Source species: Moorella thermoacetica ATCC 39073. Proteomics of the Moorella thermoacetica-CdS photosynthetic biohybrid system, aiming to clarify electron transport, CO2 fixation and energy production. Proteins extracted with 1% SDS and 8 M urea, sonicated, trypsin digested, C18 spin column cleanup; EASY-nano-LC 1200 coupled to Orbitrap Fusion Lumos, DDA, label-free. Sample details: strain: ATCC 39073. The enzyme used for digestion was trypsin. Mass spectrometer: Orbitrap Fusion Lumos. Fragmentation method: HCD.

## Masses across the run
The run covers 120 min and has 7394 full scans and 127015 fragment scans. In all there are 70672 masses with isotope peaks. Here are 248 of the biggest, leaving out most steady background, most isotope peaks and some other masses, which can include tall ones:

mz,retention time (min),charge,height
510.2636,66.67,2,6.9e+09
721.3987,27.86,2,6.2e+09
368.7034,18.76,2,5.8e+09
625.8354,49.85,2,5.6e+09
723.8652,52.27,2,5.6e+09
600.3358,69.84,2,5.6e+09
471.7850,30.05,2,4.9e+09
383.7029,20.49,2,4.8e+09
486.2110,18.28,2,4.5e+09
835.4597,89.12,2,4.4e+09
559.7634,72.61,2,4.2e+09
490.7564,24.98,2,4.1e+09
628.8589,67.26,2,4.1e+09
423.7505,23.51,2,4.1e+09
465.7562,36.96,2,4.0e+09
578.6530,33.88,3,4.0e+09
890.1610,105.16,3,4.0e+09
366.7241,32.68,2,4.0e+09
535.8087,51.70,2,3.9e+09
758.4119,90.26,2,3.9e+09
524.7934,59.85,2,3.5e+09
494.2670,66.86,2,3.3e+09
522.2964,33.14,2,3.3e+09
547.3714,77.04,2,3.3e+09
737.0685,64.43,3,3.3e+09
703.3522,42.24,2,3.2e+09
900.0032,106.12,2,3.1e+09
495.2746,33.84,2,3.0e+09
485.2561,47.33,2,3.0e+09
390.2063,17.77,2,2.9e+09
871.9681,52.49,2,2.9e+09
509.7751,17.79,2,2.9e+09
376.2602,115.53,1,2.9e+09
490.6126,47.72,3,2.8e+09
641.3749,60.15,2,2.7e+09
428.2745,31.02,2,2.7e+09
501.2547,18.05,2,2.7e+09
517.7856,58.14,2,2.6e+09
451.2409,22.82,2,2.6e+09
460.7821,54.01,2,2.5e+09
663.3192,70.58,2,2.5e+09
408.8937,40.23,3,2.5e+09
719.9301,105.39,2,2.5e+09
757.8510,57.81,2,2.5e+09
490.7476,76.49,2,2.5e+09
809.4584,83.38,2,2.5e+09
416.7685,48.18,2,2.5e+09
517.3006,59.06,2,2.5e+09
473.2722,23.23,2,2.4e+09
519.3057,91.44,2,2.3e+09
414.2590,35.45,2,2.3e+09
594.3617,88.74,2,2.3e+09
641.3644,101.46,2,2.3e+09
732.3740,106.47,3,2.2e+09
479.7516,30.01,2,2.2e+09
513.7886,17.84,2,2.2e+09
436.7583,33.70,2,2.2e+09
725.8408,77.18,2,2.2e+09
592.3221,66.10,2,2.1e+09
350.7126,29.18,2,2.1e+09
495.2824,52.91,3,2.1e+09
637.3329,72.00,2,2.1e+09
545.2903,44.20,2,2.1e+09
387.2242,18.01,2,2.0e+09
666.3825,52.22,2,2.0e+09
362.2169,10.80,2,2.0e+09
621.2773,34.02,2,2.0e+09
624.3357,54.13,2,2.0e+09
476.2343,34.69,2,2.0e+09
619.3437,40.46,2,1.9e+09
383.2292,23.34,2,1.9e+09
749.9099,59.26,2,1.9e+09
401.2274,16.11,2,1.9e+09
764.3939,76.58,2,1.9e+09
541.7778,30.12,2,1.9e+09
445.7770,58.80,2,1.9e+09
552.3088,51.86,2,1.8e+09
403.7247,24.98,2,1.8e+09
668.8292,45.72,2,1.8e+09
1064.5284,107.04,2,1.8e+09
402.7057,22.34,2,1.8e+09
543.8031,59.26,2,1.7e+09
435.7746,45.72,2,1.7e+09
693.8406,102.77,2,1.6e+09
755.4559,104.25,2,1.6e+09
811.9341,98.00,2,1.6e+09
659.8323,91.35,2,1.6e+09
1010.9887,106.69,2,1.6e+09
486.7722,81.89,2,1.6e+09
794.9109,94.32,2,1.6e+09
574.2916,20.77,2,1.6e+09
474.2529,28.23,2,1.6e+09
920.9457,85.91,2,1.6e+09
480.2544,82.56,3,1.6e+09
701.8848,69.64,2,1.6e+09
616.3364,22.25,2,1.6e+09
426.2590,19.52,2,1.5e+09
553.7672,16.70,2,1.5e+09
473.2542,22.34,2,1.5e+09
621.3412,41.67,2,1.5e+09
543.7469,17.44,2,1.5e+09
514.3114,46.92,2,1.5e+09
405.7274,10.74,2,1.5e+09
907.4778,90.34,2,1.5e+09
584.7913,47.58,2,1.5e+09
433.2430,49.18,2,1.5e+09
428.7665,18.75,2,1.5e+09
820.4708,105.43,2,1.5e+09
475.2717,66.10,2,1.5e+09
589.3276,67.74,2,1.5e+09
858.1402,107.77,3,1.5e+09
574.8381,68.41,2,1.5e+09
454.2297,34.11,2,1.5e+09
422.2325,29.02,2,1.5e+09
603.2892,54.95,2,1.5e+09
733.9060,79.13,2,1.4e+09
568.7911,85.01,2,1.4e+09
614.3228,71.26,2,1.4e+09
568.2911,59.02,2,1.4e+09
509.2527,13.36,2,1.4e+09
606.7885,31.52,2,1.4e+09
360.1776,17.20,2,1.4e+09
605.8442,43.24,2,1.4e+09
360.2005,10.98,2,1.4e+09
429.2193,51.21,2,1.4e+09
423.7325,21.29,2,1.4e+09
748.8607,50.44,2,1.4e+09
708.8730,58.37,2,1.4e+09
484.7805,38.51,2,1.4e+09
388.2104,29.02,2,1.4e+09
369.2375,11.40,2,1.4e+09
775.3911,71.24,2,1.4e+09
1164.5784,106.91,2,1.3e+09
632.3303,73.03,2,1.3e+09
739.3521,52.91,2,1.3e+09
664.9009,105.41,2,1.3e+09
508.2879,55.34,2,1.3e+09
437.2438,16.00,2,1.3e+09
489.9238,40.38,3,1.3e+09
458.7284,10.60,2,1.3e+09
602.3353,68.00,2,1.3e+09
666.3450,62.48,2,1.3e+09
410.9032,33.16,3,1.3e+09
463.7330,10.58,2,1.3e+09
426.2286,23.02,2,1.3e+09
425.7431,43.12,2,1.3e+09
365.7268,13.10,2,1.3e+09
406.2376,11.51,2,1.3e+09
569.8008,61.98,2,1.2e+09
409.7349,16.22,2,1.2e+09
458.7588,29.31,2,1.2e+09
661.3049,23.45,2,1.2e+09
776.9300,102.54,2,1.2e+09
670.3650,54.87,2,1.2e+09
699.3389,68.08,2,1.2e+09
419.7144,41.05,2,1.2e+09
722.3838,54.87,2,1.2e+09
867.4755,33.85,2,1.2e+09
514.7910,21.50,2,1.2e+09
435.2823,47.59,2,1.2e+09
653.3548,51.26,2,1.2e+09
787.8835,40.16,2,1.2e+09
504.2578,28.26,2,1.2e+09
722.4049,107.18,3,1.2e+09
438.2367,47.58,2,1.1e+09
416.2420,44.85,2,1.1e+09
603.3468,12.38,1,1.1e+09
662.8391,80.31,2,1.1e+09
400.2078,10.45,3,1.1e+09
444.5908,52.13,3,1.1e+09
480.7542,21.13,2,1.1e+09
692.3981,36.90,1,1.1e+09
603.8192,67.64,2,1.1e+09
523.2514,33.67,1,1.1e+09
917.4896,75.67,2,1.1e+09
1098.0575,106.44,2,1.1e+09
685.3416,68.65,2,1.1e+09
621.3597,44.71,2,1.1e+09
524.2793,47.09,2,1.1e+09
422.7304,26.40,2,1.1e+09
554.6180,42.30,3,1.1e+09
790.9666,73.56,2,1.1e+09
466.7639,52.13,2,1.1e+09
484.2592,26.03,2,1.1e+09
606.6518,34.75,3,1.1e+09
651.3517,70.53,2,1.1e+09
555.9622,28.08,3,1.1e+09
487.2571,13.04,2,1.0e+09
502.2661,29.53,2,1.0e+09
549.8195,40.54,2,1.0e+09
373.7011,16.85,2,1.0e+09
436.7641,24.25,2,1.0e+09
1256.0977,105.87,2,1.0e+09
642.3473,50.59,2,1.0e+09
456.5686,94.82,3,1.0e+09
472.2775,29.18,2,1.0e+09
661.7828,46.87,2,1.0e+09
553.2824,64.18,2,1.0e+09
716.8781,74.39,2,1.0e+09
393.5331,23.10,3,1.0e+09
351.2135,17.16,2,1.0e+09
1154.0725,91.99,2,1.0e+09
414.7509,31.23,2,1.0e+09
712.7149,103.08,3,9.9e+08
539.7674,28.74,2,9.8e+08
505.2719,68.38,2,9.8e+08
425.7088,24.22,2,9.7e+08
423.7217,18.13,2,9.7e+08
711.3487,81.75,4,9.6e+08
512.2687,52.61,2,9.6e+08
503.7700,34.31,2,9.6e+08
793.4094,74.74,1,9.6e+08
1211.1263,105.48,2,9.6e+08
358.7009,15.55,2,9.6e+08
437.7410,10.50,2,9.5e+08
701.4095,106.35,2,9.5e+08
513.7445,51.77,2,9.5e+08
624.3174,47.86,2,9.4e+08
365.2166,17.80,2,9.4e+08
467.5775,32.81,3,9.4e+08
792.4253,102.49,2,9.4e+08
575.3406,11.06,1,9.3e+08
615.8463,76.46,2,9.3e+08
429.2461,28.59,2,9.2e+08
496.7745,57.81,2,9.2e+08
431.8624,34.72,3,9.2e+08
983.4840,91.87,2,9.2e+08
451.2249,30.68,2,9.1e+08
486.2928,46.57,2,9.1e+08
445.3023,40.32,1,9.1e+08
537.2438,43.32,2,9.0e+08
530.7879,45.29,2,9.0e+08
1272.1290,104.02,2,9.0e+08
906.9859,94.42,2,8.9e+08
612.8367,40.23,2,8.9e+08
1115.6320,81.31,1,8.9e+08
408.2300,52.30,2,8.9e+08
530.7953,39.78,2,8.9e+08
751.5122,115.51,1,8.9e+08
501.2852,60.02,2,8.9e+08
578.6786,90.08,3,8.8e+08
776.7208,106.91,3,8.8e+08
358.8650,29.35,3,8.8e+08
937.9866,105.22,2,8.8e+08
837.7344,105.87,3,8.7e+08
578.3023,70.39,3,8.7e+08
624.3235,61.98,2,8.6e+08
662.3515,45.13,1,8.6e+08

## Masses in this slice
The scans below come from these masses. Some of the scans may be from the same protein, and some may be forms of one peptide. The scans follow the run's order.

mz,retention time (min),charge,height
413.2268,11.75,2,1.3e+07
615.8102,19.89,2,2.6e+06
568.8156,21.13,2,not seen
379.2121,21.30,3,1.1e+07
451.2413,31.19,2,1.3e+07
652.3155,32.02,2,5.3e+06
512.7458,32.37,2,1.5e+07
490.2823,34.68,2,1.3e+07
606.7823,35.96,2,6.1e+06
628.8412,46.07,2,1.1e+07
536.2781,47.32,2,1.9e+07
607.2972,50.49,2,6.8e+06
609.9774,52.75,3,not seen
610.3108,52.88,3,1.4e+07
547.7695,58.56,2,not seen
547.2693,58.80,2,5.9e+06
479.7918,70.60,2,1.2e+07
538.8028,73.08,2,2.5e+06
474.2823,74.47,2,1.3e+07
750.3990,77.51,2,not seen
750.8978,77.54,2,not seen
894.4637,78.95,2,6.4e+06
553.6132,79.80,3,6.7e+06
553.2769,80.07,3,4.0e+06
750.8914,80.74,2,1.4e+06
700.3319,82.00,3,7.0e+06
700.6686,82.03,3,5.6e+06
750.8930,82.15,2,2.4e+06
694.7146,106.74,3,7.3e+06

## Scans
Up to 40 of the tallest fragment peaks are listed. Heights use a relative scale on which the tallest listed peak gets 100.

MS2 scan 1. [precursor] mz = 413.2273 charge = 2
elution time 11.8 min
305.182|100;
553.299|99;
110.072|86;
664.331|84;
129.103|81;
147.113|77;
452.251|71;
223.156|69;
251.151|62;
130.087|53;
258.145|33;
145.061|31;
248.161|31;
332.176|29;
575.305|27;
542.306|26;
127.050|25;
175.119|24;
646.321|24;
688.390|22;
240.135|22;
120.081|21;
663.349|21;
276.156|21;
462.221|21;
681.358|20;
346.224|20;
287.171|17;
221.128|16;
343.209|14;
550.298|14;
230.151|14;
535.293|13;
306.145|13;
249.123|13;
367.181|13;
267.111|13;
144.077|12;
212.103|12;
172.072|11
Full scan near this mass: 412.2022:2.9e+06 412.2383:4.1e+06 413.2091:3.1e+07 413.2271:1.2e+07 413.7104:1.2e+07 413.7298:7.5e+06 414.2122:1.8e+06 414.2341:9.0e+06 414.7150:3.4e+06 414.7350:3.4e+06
Top hit: HLLGEEK (near certain)
Ions assigned:
147.11  y1
276.16  y2
462.22  y4
575.31  y5
688.39  y6
251.15  b2
550.30  b5
129.10  y1-H2O
130.09  y1-NH3
258.15  y2-H2O
346.22  b3-H2O
223.16  a2
110.07  Imm-H
Probably co-isolated: GSQTFGTK (2+, m/z 413.21): b2 145.06, y2 248.16, y3 305.18, y4 452.25, y5 553.30, y6 681.36

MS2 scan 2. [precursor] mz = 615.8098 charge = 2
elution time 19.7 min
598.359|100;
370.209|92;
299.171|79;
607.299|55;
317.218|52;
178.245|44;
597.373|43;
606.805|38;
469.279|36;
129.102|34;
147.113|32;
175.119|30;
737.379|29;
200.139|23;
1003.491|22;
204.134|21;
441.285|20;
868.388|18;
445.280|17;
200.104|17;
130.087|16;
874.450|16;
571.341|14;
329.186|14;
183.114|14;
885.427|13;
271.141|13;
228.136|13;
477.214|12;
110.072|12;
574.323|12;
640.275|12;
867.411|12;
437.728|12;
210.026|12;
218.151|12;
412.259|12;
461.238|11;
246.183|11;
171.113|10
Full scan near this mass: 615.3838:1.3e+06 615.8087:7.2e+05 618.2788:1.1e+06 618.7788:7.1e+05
Top hit: QVEHYLDQAK (near certain)
Ions assigned:
147.11  y1
218.15  y2
461.24  y4
574.32  y5
874.45  y7
437.73  y7²⁺
1003.49  y8
228.14  b2
129.10  y1-H2O
130.09  y1-NH3
477.21  b4-NH3
640.28  b5-NH3
867.41  b7-H2O
868.39  b7-NH3
200.14  a2
329.19  a3
606.81  prec-H2O²⁺
607.30  prec-NH3²⁺
110.07  Imm-H

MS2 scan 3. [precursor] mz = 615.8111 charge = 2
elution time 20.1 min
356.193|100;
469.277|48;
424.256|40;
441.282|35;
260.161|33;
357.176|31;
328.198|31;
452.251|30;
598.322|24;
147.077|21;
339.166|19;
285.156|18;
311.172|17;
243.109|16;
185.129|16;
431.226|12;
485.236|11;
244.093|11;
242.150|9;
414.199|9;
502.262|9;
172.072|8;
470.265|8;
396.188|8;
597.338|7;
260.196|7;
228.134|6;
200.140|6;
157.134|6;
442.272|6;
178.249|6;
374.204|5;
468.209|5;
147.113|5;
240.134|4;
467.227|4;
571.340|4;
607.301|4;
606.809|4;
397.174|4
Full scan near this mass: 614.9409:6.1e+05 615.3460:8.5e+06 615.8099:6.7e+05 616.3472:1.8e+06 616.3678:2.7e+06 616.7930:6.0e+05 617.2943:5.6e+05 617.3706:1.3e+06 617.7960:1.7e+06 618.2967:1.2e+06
Top hit: QVEHYLDQAK (toss-up); LAREAGPEMEK (long shot)
The evidence is split between these peptides.
Ions assigned, assuming the first:
147.11  y1
228.13  b2
357.18  b3
328.20  y3-H2O
339.17  b3-H2O
200.14  a2
606.81  prec-H2O²⁺
607.30  prec-NH3²⁺

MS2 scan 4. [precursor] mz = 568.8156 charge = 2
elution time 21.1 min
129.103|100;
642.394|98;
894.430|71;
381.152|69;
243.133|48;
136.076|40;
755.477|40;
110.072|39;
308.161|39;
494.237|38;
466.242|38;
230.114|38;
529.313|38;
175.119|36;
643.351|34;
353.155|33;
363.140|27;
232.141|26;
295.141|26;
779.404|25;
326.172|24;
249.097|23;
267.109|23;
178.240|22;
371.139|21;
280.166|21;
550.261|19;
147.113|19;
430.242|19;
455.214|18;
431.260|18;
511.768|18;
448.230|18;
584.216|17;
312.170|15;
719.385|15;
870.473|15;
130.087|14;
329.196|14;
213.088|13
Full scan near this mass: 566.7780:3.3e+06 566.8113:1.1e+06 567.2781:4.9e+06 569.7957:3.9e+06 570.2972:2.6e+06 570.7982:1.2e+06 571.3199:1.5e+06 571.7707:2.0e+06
Top hit: AGDHIIVTPGR picked at isotope +1 (near certain)
Ions assigned:
175.12  y1
232.14  y2
329.20  y3
430.24  y4
529.31  y5
642.39  y6
755.48  y7
381.15  b4
494.24  b5
312.17  y3-NH3
363.14  b4-H2O
353.16  a4
466.24  a5
110.07  Imm-H

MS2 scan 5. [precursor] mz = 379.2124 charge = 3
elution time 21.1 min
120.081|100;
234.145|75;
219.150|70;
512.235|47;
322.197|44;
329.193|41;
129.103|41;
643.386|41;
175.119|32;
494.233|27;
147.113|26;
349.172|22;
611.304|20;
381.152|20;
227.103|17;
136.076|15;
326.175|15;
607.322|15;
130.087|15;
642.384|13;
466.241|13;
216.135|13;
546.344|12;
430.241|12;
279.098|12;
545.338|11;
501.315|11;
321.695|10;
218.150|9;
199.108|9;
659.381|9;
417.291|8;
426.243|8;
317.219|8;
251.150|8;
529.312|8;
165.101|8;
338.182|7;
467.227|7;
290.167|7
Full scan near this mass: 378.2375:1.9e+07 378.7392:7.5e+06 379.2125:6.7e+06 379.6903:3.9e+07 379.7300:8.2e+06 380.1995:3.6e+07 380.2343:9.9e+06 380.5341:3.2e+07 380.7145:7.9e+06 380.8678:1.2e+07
Top hit: AGDHIIVTPGR (near certain)
Ions assigned:
175.12  y1
329.19  y3
165.10  y3²⁺
430.24  y4
529.31  y5
642.38  y6
321.70  y6²⁺
381.15  b4
494.23  b5
607.32  b6
466.24  a5

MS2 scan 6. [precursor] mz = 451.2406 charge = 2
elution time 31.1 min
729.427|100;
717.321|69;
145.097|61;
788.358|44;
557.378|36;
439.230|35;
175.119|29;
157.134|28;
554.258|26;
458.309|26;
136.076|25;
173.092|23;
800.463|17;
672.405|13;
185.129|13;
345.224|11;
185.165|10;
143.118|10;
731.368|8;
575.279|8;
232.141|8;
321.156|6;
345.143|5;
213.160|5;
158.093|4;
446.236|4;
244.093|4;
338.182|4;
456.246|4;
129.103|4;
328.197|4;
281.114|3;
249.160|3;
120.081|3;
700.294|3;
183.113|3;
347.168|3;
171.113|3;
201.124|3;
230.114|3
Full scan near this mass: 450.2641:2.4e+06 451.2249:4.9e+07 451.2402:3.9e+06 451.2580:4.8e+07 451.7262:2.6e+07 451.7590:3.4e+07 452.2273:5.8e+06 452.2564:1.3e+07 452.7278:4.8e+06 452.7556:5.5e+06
Top hit: GLGVEVN(deam)GR (very likely)
Ions assigned:
175.12  y1
232.14  y2
347.17  y3
446.24  y4
575.28  y5
731.37  y7
171.11  b2
456.25  b5
158.09  y1-NH3
143.12  a2

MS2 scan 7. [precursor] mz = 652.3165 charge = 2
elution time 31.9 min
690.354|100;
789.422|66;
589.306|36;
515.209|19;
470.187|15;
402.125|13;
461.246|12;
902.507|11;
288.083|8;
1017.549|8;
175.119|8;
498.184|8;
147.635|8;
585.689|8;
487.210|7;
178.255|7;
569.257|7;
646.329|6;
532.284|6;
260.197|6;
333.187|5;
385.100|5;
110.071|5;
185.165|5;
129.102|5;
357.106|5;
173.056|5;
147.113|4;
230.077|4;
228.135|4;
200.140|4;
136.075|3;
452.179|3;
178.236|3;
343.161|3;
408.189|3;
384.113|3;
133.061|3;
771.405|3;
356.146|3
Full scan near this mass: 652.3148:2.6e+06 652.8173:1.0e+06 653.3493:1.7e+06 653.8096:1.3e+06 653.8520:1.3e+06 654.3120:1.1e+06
Top hit: DGDNLVTGAGATGR (near certain)
Ions assigned:
175.12  y1
333.19  y3
461.25  y5
532.28  y6
589.31  y7
690.35  y8
789.42  y9
902.51  y10
173.06  b2
288.08  b3
402.13  b4
515.21  b5
771.41  y9-H2O
384.11  b4-H2O
385.10  b4-NH3
498.18  b5-NH3
200.14  internal NL-CO
228.14  internal NL
230.08  internal DN
343.16  internal DNL

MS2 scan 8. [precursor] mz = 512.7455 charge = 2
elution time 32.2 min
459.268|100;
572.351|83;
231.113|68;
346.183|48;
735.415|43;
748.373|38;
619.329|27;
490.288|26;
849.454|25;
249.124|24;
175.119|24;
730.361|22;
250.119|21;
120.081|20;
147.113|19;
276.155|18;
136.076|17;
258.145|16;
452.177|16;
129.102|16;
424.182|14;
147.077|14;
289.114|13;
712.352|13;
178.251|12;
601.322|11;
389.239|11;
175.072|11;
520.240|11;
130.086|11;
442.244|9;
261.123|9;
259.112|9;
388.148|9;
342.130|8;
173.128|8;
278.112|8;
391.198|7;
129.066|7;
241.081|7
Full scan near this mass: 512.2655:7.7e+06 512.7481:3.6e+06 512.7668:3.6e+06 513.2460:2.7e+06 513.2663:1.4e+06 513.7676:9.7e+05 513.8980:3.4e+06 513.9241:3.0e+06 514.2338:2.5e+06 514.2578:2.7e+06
Top hit: EFEETLEK (near certain)
Ions assigned:
147.11  y1
276.16  y2
389.24  y3
490.29  y4
619.33  y5
748.37  y6
129.10  y1-H2O
130.09  y1-NH3
258.15  y2-H2O
601.32  y5-H2O
730.36  y6-H2O
388.15  b3-H2O
249.12  a2
120.08  Imm-F
Probably co-isolated: SSNYILGNR (2+, m/z 512.27): b2 175.07, y1 175.12, b3 289.11, y3 346.18, b4 452.18, y4 459.27, y5 572.35, y6 735.42, y7 849.45

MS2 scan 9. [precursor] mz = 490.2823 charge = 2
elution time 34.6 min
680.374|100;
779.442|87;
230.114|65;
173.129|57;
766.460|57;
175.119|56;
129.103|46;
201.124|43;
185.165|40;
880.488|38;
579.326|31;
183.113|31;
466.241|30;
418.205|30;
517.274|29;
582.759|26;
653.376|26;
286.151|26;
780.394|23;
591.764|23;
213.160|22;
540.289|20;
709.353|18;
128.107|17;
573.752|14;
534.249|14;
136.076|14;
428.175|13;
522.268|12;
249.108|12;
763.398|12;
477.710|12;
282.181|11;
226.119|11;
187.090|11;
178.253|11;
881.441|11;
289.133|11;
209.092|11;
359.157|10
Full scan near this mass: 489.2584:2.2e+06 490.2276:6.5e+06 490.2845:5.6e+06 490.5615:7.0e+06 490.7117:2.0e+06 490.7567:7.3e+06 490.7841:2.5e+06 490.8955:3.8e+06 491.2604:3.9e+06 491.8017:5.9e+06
Top hit: VTVTIYQR (near certain)
Ions assigned:
175.12  y1
466.24  y3
579.33  y4
680.37  y5
779.44  y6
880.49  y7
201.12  b2
286.15  y2-NH3
183.11  b2-H2O
282.18  b3-H2O
173.13  a2
136.08  Imm-Y

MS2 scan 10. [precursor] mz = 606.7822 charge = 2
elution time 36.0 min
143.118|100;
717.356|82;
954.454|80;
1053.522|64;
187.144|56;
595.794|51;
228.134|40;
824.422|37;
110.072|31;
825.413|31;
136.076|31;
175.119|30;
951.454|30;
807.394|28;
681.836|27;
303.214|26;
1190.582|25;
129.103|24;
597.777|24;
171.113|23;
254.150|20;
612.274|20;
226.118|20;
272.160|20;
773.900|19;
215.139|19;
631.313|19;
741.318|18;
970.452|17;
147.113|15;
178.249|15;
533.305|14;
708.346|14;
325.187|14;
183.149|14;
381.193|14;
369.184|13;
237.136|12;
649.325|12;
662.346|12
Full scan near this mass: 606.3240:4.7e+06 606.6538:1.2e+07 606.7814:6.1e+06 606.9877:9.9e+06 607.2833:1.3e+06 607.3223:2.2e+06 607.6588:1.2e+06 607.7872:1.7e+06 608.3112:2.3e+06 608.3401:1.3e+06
Top hit: QNYGTMELEK (very likely)
Ions assigned:
147.11  y1
649.33  y5
807.39  y7
970.45  y8
129.10  y1-H2O
631.31  y5-H2O
597.78  prec-H2O²⁺
136.08  Imm-Y
Probably co-isolated: GITIATAHVEYETEKR (3+, m/z 606.65): b2 171.11, y1 175.12, b3 272.16, y2 303.21, y4 533.31, y5 662.35, y6 825.41, y7 954.45, y8 1053.52, y9 1190.58

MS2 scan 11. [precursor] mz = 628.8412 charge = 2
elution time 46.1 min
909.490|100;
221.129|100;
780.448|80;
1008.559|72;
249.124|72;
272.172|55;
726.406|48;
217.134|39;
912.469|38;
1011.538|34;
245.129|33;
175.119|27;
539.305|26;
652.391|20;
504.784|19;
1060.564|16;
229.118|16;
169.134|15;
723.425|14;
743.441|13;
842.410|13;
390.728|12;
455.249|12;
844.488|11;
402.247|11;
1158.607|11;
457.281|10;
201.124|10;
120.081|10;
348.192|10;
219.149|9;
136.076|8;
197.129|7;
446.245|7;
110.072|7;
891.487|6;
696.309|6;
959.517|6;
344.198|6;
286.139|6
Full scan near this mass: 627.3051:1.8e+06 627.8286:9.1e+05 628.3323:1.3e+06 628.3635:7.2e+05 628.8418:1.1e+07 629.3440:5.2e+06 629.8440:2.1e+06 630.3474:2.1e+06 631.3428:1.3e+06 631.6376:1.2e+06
Top hit: TFVEGALHNIR (near certain)
Ions assigned:
175.12  y1
402.25  y3
539.31  y4
652.39  y5
723.43  y6
780.45  y7
390.73  y7²⁺
909.49  y8
455.25  y8²⁺
1008.56  y9
504.78  y9²⁺
249.12  b2
348.19  b3
891.49  y8-H2O
446.25  y8-H2O²⁺
221.13  a2
201.12  internal VE-CO
229.12  internal VE
286.14  internal VEG
110.07  Imm-H
120.08  Imm-F

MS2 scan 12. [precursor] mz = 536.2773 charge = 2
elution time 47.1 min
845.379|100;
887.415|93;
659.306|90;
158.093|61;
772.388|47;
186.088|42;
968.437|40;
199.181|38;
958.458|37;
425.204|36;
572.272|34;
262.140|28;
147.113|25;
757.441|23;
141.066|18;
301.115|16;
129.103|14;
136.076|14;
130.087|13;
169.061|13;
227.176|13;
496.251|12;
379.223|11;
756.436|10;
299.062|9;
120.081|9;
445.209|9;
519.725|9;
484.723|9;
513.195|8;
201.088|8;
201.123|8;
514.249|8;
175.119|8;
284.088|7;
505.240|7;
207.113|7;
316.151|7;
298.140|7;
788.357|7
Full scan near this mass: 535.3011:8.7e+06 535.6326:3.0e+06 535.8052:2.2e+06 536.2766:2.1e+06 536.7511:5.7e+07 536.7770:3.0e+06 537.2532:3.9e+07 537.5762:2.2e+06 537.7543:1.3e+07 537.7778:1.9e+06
Top hit: LLGEYYTGR (near certain)
Ions assigned:
175.12  y1
496.25  y4
788.36  y6
845.38  y7
958.46  y8
227.18  b2
158.09  y1-NH3
199.18  a2
513.20  internal GEYY
136.08  Imm-Y
Probably co-isolated: NADLSFYDK (2+, m/z 536.75): y1 147.11, b2 186.09, y2 262.14, b3 301.12, y3 425.20, y4 572.27, y5 659.31, y6 772.39, y7 887.42

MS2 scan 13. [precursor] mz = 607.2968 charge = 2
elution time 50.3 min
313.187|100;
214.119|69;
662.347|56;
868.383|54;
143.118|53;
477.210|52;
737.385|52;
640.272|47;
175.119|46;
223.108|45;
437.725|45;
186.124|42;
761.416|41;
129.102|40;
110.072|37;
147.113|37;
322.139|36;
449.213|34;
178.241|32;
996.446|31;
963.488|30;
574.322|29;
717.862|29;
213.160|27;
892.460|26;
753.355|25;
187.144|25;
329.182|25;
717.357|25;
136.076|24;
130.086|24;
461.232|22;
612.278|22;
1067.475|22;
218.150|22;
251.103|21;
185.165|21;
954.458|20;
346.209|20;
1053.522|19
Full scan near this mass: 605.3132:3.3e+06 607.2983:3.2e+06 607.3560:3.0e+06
Compared with scan 2, the neutral mass is about 17.03 Da lighter. The peaks in common include scan 2's y1, y2, y4, y5 and y7²⁺.
Top hit: (pyro)-QVEHYLDQAK (near certain)
Ions assigned:
147.11  y1
218.15  y2
346.21  y3
461.23  y4
574.32  y5
737.39  y6
437.73  y7²⁺
477.21  b4
640.27  b5
753.36  b6
868.38  b7
996.45  b8
1067.48  b9
129.10  y1-H2O
130.09  y1-NH3
329.18  y3-NH3
322.14  b3-H2O
449.21  a4
612.28  a5
110.07  Imm-H
136.08  Imm-Y

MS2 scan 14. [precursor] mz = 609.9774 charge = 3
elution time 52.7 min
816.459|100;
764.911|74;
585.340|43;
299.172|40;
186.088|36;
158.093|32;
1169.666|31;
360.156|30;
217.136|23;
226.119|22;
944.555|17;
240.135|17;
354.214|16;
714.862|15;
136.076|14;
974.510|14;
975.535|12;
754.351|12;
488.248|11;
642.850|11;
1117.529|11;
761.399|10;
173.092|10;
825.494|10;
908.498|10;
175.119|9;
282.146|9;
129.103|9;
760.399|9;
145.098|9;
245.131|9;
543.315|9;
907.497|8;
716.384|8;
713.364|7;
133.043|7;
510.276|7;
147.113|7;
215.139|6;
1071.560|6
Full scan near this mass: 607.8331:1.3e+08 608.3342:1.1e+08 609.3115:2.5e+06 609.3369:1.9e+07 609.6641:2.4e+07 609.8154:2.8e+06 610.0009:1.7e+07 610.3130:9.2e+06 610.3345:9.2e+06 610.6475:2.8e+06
Top hit: TALNPTISYLHEPSER (very likely)
Ions assigned:
175.12  y1
488.25  y4
754.35  y6
1117.53  y9
714.86  y12²⁺
173.09  b2
158.09  y1-NH3
145.10  a2
136.08  Imm-Y

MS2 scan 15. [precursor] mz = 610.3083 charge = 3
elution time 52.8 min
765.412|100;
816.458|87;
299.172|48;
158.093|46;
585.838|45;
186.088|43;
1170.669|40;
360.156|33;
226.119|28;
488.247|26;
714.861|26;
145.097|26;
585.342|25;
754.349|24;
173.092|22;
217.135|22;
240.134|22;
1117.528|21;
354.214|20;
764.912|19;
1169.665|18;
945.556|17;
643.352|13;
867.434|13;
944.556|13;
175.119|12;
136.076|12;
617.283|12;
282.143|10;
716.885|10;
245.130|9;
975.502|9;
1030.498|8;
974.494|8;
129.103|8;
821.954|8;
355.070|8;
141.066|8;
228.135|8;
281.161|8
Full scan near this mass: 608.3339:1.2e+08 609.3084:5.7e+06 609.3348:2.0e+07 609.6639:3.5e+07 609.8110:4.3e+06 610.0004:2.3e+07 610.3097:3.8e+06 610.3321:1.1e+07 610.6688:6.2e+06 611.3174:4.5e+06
Compared with scan 14, the neutral mass is about 0.99 Da heavier. Recurring here: scan 14's b2, y1, y4, y6, y9 and y12²⁺.
Top hit: TALN(deam)PTISYLHEPSER (very likely)
Ions assigned:
175.12  y1
488.25  y4
754.35  y6
867.43  y7
1030.50  y8
1117.53  y9
714.86  y12²⁺
173.09  b2
158.09  y1-NH3
145.10  a2
136.08  Imm-Y

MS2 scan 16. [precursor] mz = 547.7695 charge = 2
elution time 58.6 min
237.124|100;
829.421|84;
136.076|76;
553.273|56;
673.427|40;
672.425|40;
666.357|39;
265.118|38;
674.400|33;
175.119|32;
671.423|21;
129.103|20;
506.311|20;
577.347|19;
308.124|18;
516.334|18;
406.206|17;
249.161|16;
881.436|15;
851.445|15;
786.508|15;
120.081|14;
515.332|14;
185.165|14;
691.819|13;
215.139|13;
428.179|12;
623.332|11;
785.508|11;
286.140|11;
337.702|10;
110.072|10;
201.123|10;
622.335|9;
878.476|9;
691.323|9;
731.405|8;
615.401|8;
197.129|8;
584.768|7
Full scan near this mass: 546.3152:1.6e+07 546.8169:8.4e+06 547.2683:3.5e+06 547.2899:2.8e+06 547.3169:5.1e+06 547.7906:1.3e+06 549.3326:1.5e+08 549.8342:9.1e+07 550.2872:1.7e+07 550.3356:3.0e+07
Top hit: TYYIFSSGR picked at isotope +1 (near certain)
Ions assigned:
175.12  y1
406.21  y4
553.27  y5
666.36  y6
829.42  y7
265.12  b2
428.18  b3
237.12  a2
120.08  Imm-F
136.08  Imm-Y

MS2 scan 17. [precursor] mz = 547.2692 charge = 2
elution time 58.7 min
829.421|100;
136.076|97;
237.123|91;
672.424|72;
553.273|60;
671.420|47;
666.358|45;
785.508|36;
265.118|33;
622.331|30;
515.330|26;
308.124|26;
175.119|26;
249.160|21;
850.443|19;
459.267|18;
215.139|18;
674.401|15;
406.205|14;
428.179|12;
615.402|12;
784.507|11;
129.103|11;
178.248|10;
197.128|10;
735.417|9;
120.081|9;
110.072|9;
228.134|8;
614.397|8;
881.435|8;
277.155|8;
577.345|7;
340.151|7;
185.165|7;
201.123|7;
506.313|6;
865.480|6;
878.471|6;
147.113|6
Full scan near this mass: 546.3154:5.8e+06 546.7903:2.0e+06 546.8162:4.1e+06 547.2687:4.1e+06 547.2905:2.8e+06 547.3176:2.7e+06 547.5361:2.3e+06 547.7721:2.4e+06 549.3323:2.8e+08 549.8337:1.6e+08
Top hit: TYYIFSSGR (near certain)
Ions assigned:
175.12  y1
406.21  y4
553.27  y5
666.36  y6
829.42  y7
265.12  b2
428.18  b3
237.12  a2
249.16  internal YI-CO
277.16  internal YI
120.08  Imm-F
136.08  Imm-Y
Probably co-isolated: SGYLGVGIVAR (2+, m/z 546.31): b3 308.12, y5 515.33, y6 614.40, y7 671.42, y8 784.51

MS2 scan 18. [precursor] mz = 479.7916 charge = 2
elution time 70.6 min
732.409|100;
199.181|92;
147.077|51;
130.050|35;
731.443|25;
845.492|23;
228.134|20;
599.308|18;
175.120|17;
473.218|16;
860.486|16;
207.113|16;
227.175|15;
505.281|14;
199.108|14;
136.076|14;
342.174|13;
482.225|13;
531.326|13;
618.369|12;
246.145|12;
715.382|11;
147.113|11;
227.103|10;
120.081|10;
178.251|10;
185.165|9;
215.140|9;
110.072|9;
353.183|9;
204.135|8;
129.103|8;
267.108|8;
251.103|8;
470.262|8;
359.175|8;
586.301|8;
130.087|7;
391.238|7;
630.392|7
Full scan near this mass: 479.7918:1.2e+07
Top hit: LINLNMLK (near certain)
Ions assigned:
147.11  y1
391.24  y3
505.28  y4
618.37  y5
732.41  y6
845.49  y7
227.18  b2
129.10  y1-H2O
130.09  y1-NH3
715.38  y6-NH3
199.18  a2
228.13  internal IN
359.18  internal LNM
473.22  internal NLNM

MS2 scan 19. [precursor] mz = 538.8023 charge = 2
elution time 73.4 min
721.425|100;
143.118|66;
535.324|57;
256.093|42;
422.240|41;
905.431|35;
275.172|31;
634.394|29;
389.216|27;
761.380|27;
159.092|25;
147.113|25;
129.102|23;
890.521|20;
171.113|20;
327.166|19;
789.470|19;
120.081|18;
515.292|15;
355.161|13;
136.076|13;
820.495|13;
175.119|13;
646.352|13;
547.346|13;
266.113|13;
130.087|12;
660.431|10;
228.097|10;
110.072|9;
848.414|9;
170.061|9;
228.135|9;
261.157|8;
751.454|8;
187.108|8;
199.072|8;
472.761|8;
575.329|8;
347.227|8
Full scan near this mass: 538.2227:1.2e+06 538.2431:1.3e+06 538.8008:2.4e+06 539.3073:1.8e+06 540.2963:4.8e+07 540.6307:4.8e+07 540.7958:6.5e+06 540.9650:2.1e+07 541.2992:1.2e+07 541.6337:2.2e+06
Top hit: WTEISISLK (near certain)
Ions assigned:
147.11  y1
347.23  y3
547.35  y5
660.43  y6
789.47  y7
890.52  y8
129.10  y1-H2O
130.09  y1-NH3
159.09  Imm-W

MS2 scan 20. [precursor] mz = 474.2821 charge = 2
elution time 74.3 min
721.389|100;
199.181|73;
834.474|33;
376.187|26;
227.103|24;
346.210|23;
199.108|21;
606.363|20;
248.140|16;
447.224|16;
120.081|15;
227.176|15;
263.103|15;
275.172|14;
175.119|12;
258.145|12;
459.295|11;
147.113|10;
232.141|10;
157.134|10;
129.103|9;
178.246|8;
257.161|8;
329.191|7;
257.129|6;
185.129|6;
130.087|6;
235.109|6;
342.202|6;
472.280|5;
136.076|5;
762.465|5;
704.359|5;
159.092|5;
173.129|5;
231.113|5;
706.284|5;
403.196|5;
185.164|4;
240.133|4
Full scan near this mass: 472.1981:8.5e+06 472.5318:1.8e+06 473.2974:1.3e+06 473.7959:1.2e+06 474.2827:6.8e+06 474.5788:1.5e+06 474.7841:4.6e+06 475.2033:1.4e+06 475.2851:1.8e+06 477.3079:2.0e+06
Top hit: LLDFLAQK (near certain)
Ions assigned:
147.11  y1
275.17  y2
346.21  y3
459.30  y4
606.36  y5
721.39  y6
834.47  y7
227.18  b2
342.20  b3
129.10  y1-H2O
130.09  y1-NH3
257.16  y2-H2O
258.15  y2-NH3
704.36  y6-NH3
199.18  a2
157.13  internal LA-CO
185.13  internal LA
235.11  internal DF-CO
263.10  internal DF
376.19  internal LDF
447.22  internal DFLA
120.08  Imm-F

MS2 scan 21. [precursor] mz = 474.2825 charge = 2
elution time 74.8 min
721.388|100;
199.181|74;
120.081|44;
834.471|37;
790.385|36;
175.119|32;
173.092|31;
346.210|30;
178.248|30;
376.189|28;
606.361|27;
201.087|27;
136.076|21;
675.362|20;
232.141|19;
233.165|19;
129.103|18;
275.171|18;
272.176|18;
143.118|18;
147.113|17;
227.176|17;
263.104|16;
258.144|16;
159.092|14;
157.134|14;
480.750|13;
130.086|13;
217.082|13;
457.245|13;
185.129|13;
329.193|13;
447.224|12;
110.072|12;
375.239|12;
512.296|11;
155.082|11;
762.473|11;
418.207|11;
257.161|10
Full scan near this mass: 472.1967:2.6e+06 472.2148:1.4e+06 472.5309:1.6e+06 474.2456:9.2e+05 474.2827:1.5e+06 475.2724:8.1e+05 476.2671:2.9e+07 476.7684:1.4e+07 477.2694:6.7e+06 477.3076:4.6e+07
Same precursor as scan 20. The peaks in common include that scan's b2, y1, y2, y3, y5, y6 and y7.
Top hit: LLDFLAQK (near certain)
Ions assigned:
147.11  y1
275.17  y2
346.21  y3
606.36  y5
721.39  y6
834.47  y7
227.18  b2
129.10  y1-H2O
130.09  y1-NH3
257.16  y2-H2O
258.14  y2-NH3
199.18  a2
157.13  internal LA-CO
185.13  internal LA
263.10  internal DF
376.19  internal LDF
447.22  internal DFLA
120.08  Imm-F

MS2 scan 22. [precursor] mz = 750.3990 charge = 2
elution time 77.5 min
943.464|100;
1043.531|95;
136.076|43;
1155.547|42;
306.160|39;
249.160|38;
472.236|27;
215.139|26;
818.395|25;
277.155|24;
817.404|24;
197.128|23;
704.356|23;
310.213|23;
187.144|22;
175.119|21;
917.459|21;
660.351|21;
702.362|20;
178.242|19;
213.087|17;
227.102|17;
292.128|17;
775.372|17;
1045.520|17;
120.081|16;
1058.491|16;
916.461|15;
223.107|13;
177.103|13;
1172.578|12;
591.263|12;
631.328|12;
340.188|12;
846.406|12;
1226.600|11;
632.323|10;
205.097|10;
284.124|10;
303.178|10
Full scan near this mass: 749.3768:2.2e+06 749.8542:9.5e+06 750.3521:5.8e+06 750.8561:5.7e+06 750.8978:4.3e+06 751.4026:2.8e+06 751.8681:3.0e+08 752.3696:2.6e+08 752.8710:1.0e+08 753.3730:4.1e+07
Top hit: ITLEPEIIMNGNR (near certain)
Ions assigned:
175.12  y1
591.26  y5
704.36  y6
1043.53  y9
1172.58  y10
215.14  b2
1155.55  y10-NH3
197.13  b2-H2O
310.21  b3-H2O
187.14  a2
340.19  internal LEP
Probably co-isolated: GFSYQVDAPLDMR (2+, m/z 749.85): b2 205.10, b3 292.13, y2 306.16, y5 631.33, y6 702.36, y8 916.46

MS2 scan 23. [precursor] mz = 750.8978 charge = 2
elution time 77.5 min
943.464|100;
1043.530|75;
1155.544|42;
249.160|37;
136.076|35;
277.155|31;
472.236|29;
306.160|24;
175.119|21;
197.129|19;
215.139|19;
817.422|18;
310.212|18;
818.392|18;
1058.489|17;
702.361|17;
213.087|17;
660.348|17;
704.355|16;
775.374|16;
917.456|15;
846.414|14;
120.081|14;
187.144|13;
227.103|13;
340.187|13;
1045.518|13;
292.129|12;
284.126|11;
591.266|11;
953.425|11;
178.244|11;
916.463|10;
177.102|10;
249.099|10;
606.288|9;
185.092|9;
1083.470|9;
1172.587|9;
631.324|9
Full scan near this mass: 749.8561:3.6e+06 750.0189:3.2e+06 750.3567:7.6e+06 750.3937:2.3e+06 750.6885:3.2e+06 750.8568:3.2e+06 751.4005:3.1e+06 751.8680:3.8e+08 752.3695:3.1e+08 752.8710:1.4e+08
Top hit: ITLEPEIIMNGNR picked at isotope +1 (near certain)
Ions assigned:
175.12  y1
591.27  y5
704.36  y6
1043.53  y9
1172.59  y10
215.14  b2
1155.54  y10-NH3
197.13  b2-H2O
310.21  b3-H2O
187.14  a2
340.19  internal LEP

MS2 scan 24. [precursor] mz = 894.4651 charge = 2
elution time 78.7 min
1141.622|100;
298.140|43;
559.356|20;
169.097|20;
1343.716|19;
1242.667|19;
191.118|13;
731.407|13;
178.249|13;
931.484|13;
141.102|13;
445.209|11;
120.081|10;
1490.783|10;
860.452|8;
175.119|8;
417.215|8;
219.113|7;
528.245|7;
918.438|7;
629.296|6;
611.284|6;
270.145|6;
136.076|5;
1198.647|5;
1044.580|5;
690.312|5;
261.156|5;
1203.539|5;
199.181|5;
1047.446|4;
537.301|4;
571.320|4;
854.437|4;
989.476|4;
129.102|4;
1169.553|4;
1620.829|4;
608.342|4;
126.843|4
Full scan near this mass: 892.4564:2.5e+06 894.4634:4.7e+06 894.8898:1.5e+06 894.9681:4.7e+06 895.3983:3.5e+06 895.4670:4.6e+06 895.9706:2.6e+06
Top hit: PAEFTTPLAEGDAVTLR (near certain)
Ions assigned:
175.12  y1
559.36  y5
731.41  y7
860.45  y8
931.48  y9
1044.58  y10
1141.62  y11
571.32  y11²⁺
1242.67  y12
1343.72  y13
1490.78  y14
169.10  b2
298.14  b3
445.21  b4
528.25  b5-H2O
629.30  b6-H2O
141.10  a2
270.15  a3
417.22  a4
120.08  Imm-F

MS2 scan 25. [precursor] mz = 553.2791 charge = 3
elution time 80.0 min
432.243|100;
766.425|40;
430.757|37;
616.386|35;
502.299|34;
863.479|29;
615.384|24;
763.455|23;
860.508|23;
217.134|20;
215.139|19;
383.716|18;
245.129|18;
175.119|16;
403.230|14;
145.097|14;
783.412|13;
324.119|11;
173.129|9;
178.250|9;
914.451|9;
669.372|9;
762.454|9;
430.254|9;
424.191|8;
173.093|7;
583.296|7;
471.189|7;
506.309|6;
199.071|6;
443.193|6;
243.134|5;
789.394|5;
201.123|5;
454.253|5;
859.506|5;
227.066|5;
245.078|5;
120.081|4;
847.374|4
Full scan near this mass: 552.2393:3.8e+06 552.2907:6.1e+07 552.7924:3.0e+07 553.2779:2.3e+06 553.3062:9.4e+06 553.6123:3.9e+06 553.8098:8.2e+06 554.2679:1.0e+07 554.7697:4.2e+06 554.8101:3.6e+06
Top hit: TASIEELMSLEAHAR (very likely)
Ions assigned:
175.12  y1
454.25  y4
583.30  y5
783.41  y7
914.45  y8
173.09  b2
145.10  a2
Probably co-isolated: EDPFIVLDR (2+, m/z 552.29): b2 245.08, y3 403.23, y4 502.30, y5 615.38, y6 762.45, y7 859.51

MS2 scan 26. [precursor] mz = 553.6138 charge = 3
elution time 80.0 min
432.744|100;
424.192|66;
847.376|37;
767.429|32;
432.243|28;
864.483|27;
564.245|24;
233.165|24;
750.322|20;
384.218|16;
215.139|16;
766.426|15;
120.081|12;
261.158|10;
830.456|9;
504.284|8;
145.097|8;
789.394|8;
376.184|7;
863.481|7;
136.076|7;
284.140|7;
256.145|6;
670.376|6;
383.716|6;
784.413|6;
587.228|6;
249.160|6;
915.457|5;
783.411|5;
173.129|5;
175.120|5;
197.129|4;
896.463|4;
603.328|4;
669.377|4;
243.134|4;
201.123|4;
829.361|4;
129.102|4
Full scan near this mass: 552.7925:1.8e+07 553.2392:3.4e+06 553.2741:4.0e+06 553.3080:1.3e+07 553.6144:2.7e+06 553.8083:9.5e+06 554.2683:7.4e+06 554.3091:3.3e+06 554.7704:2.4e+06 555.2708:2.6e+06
Top hit: TASIEELMSLEAHAR picked at isotope +1 (toss-up)
Ions assigned:
175.12  y1
783.41  y7
145.10  a2
784.41  y7+i

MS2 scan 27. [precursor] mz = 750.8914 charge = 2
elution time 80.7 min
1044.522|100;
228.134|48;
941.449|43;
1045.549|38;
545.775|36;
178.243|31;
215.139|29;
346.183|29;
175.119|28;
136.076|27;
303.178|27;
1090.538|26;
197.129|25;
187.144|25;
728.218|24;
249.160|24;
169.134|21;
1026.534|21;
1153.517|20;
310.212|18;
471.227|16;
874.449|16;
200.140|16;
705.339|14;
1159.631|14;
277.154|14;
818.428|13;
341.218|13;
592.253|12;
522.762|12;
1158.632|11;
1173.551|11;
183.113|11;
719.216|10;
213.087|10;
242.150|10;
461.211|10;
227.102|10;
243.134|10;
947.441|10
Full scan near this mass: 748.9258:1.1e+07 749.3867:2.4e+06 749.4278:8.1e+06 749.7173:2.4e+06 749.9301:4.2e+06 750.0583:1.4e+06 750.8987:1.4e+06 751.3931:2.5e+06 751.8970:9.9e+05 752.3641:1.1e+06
Relative to scan 22, the neutral mass is about 0.98 Da heavier. The peaks in common include scan 22's b2 and y1. Moved by the same mass: that scan's y5 to 592.25, y6 to 705.34, y9 to 1044.52, y10 to 1173.55.
Top hit: ITLEPEIIMN(deam)GNR (near certain)
Ions assigned:
175.12  y1
346.18  y3
461.21  y4
592.25  y5
705.34  y6
818.43  y7
1044.52  y9
522.76  y9²⁺
1173.55  y10
215.14  b2
197.13  b2-H2O
310.21  b3-H2O
187.14  a2

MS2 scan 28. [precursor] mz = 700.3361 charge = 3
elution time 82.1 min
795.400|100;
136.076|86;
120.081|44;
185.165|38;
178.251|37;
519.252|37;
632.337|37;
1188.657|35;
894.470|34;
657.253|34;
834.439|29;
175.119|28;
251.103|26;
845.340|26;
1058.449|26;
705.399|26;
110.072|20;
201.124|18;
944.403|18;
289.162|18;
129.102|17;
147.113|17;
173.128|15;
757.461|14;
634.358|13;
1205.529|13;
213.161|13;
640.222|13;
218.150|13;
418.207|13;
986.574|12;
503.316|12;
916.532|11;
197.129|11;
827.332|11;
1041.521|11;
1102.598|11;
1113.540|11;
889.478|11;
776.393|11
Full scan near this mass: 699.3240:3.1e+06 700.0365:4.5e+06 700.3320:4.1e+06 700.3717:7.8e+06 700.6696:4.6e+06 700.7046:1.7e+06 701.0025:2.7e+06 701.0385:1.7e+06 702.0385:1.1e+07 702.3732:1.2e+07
Top hit: ETHFDTNVNFVYLTEGGR (near certain)
Ions assigned:
175.12  y1
289.16  y3
418.21  y4
519.25  y5
632.34  y6
795.40  y7
894.47  y8
1041.52  y9
845.34  b7
944.40  b8
1058.45  b9
1205.53  b10
827.33  b7-H2O
110.07  Imm-H
120.08  Imm-F
136.08  Imm-Y
Probably co-isolated: KPLLYAATGANYEAMTALAK (3+, m/z 699.70): y1 147.11, y2 218.15, y5 503.32, y6 634.36, y7 705.40, b7 757.46, y8 834.44, b10 986.57

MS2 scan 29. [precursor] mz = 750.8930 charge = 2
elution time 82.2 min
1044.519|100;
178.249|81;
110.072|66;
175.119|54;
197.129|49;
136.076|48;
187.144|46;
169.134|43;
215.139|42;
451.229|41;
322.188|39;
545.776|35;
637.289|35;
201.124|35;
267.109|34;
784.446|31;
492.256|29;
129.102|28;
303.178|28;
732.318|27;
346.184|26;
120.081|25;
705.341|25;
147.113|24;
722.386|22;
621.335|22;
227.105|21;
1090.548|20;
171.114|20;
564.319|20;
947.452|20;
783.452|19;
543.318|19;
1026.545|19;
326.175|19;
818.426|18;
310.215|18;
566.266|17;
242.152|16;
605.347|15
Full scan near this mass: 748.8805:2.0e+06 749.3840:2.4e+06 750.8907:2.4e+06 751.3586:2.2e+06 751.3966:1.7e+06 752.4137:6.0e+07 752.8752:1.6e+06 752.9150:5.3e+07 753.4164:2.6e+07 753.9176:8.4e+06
The same precursor as scan 27. Shared peaks include that scan's b2, y1, y3, y6, y7 and y9.
Top hit: ITLEPEIIMN(deam)GNR (very likely)
Ions assigned:
175.12  y1
346.18  y3
705.34  y6
818.43  y7
947.45  y8
1044.52  y9
215.14  b2
197.13  b2-H2O
310.22  b3-H2O
187.14  a2

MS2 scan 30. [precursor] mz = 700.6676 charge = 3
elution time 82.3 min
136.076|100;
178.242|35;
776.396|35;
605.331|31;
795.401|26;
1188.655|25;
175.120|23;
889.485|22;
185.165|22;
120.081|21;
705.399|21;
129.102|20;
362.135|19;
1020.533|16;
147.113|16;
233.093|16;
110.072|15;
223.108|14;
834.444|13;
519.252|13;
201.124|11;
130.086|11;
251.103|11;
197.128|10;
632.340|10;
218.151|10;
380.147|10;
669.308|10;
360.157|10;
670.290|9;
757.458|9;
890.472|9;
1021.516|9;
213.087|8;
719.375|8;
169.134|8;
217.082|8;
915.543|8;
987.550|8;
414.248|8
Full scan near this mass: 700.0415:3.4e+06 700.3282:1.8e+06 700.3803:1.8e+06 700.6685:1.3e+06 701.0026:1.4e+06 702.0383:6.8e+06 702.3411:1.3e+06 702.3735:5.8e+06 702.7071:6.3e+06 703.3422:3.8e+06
Top hit: ETHFDTNVNFVYLTEGGR picked at isotope +1 (toss-up)
Ions assigned:
175.12  y1
519.25  y5
632.34  y6
795.40  y7
213.09  b2-H2O
110.07  Imm-H
120.08  Imm-F
136.08  Imm-Y

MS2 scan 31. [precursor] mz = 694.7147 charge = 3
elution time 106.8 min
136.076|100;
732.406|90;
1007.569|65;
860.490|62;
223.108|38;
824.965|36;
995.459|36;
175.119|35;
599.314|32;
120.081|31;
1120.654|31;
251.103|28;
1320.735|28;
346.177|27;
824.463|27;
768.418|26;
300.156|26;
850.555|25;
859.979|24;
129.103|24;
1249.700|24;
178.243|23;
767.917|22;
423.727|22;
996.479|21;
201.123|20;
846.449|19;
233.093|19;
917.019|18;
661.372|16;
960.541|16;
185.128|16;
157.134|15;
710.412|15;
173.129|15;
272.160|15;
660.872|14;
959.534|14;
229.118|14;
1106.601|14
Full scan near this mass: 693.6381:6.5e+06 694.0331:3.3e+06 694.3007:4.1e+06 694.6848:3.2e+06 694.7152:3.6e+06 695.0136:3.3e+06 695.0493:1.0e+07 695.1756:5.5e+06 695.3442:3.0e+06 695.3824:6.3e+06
Top hit: YSLALDVAEIFKPVFVDR (near certain)
Ions assigned:
175.12  y1
732.41  y6
1007.57  y8
1120.65  y9
1249.70  y10
1320.74  y11
660.87  y11²⁺
767.92  y13²⁺
824.46  y14²⁺
859.98  y15²⁺
251.10  b2
233.09  b2-H2O
346.18  b3-H2O
223.11  a2
157.13  internal LA-CO
173.13  internal SL-CO
185.13  internal LA
201.12  internal SL
229.12  internal LD
272.16  internal SLA
300.16  internal ALD
120.08  Imm-F
136.08  Imm-Y
661.37  y11²⁺+i
768.42  y13²⁺+i
824.97  y14²⁺+i

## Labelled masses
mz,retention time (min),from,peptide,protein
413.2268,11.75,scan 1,HLLGEEK,cas1-2
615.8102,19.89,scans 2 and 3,QVEHYLDQAK,cas1-2
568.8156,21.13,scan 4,AGDHIIVTPGR picked at isotope +1,Cell division protein FtsA (Q2RJ37)
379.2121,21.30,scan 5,AGDHIIVTPGR,Cell division protein FtsA (Q2RJ37)
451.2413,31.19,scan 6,GLGVEVN(deam)GR,Cell division protein FtsA (Q2RJ37)
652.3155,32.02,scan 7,DGDNLVTGAGATGR,Cell division protein FtsA (Q2RJ37)
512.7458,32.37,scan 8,EFEETLEK,cas1-2
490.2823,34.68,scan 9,VTVTIYQR,Uncharacterized protein (Q2RKS5)
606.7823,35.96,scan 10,QNYGTMELEK,Uncharacterized protein (Q2RKS5)
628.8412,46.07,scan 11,TFVEGALHNIR,cas1-2
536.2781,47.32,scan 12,LLGEYYTGR,Uncharacterized protein (Q2RKS5)
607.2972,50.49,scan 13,(pyro)-QVEHYLDQAK,cas1-2
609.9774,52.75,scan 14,TALNPTISYLHEPSER,cas1-2
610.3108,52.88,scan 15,TALN(deam)PTISYLHEPSER,cas1-2
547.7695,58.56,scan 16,TYYIFSSGR picked at isotope +1,cas1-2
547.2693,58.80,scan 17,TYYIFSSGR,cas1-2
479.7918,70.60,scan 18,LINLNMLK,cas1-2
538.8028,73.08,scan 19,WTEISISLK,Uncharacterized protein (Q2RKS5)
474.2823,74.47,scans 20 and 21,LLDFLAQK,cas1-2
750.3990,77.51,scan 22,ITLEPEIIMNGNR,Cell division protein FtsA (Q2RJ37)
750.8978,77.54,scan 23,ITLEPEIIMNGNR picked at isotope +1,Cell division protein FtsA (Q2RJ37)
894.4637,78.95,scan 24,PAEFTTPLAEGDAVTLR,Cell division protein FtsA (Q2RJ37)
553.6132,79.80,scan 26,TASIEELMSLEAHAR picked at isotope +1 (only a guess),"cas1-2, if the peptide is right"
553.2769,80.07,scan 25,TASIEELMSLEAHAR,cas1-2
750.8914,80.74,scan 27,ITLEPEIIMN(deam)GNR,Cell division protein FtsA (Q2RJ37)
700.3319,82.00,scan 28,ETHFDTNVNFVYLTEGGR,cas1-2
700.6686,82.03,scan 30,ETHFDTNVNFVYLTEGGR picked at isotope +1 (uncertain),"cas1-2, if the peptide is right"
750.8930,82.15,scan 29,ITLEPEIIMN(deam)GNR,Cell division protein FtsA (Q2RJ37)
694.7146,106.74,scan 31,YSLALDVAEIFKPVFVDR,cas1-2

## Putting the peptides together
- Scans 1, 2, 8, 11, 13, 14, 15, 16, 17, 18, 20, 21, 25, 28 and 31: 11 peptides of CRISPR-associated endonuclease Cas1 2 (cas1-2, Q2RHR1). These scans cover residues 3-11, 50-57, 89-98, 105-115, 140-154, 203-218, 220-237, 242-267, 273-280 and 307-313 of its 321 residues. Scans 3, 26 and 30 may belong here too.
- Scans 4, 5, 6, 7, 22, 23, 24, 27 and 29: 5 peptides of Cell division protein FtsA (Moth_1238, Q2RJ37). These scans cover residues 427-435, 464-474, 502-514, 565-578 and 628-644 of its 647 residues.
- Scans 9, 10, 12 and 19: 4 peptides of Uncharacterized protein (Moth_0636, Q2RKS5). These scans cover residues 102-118, 175-183 and 186-195 of its 207 residues.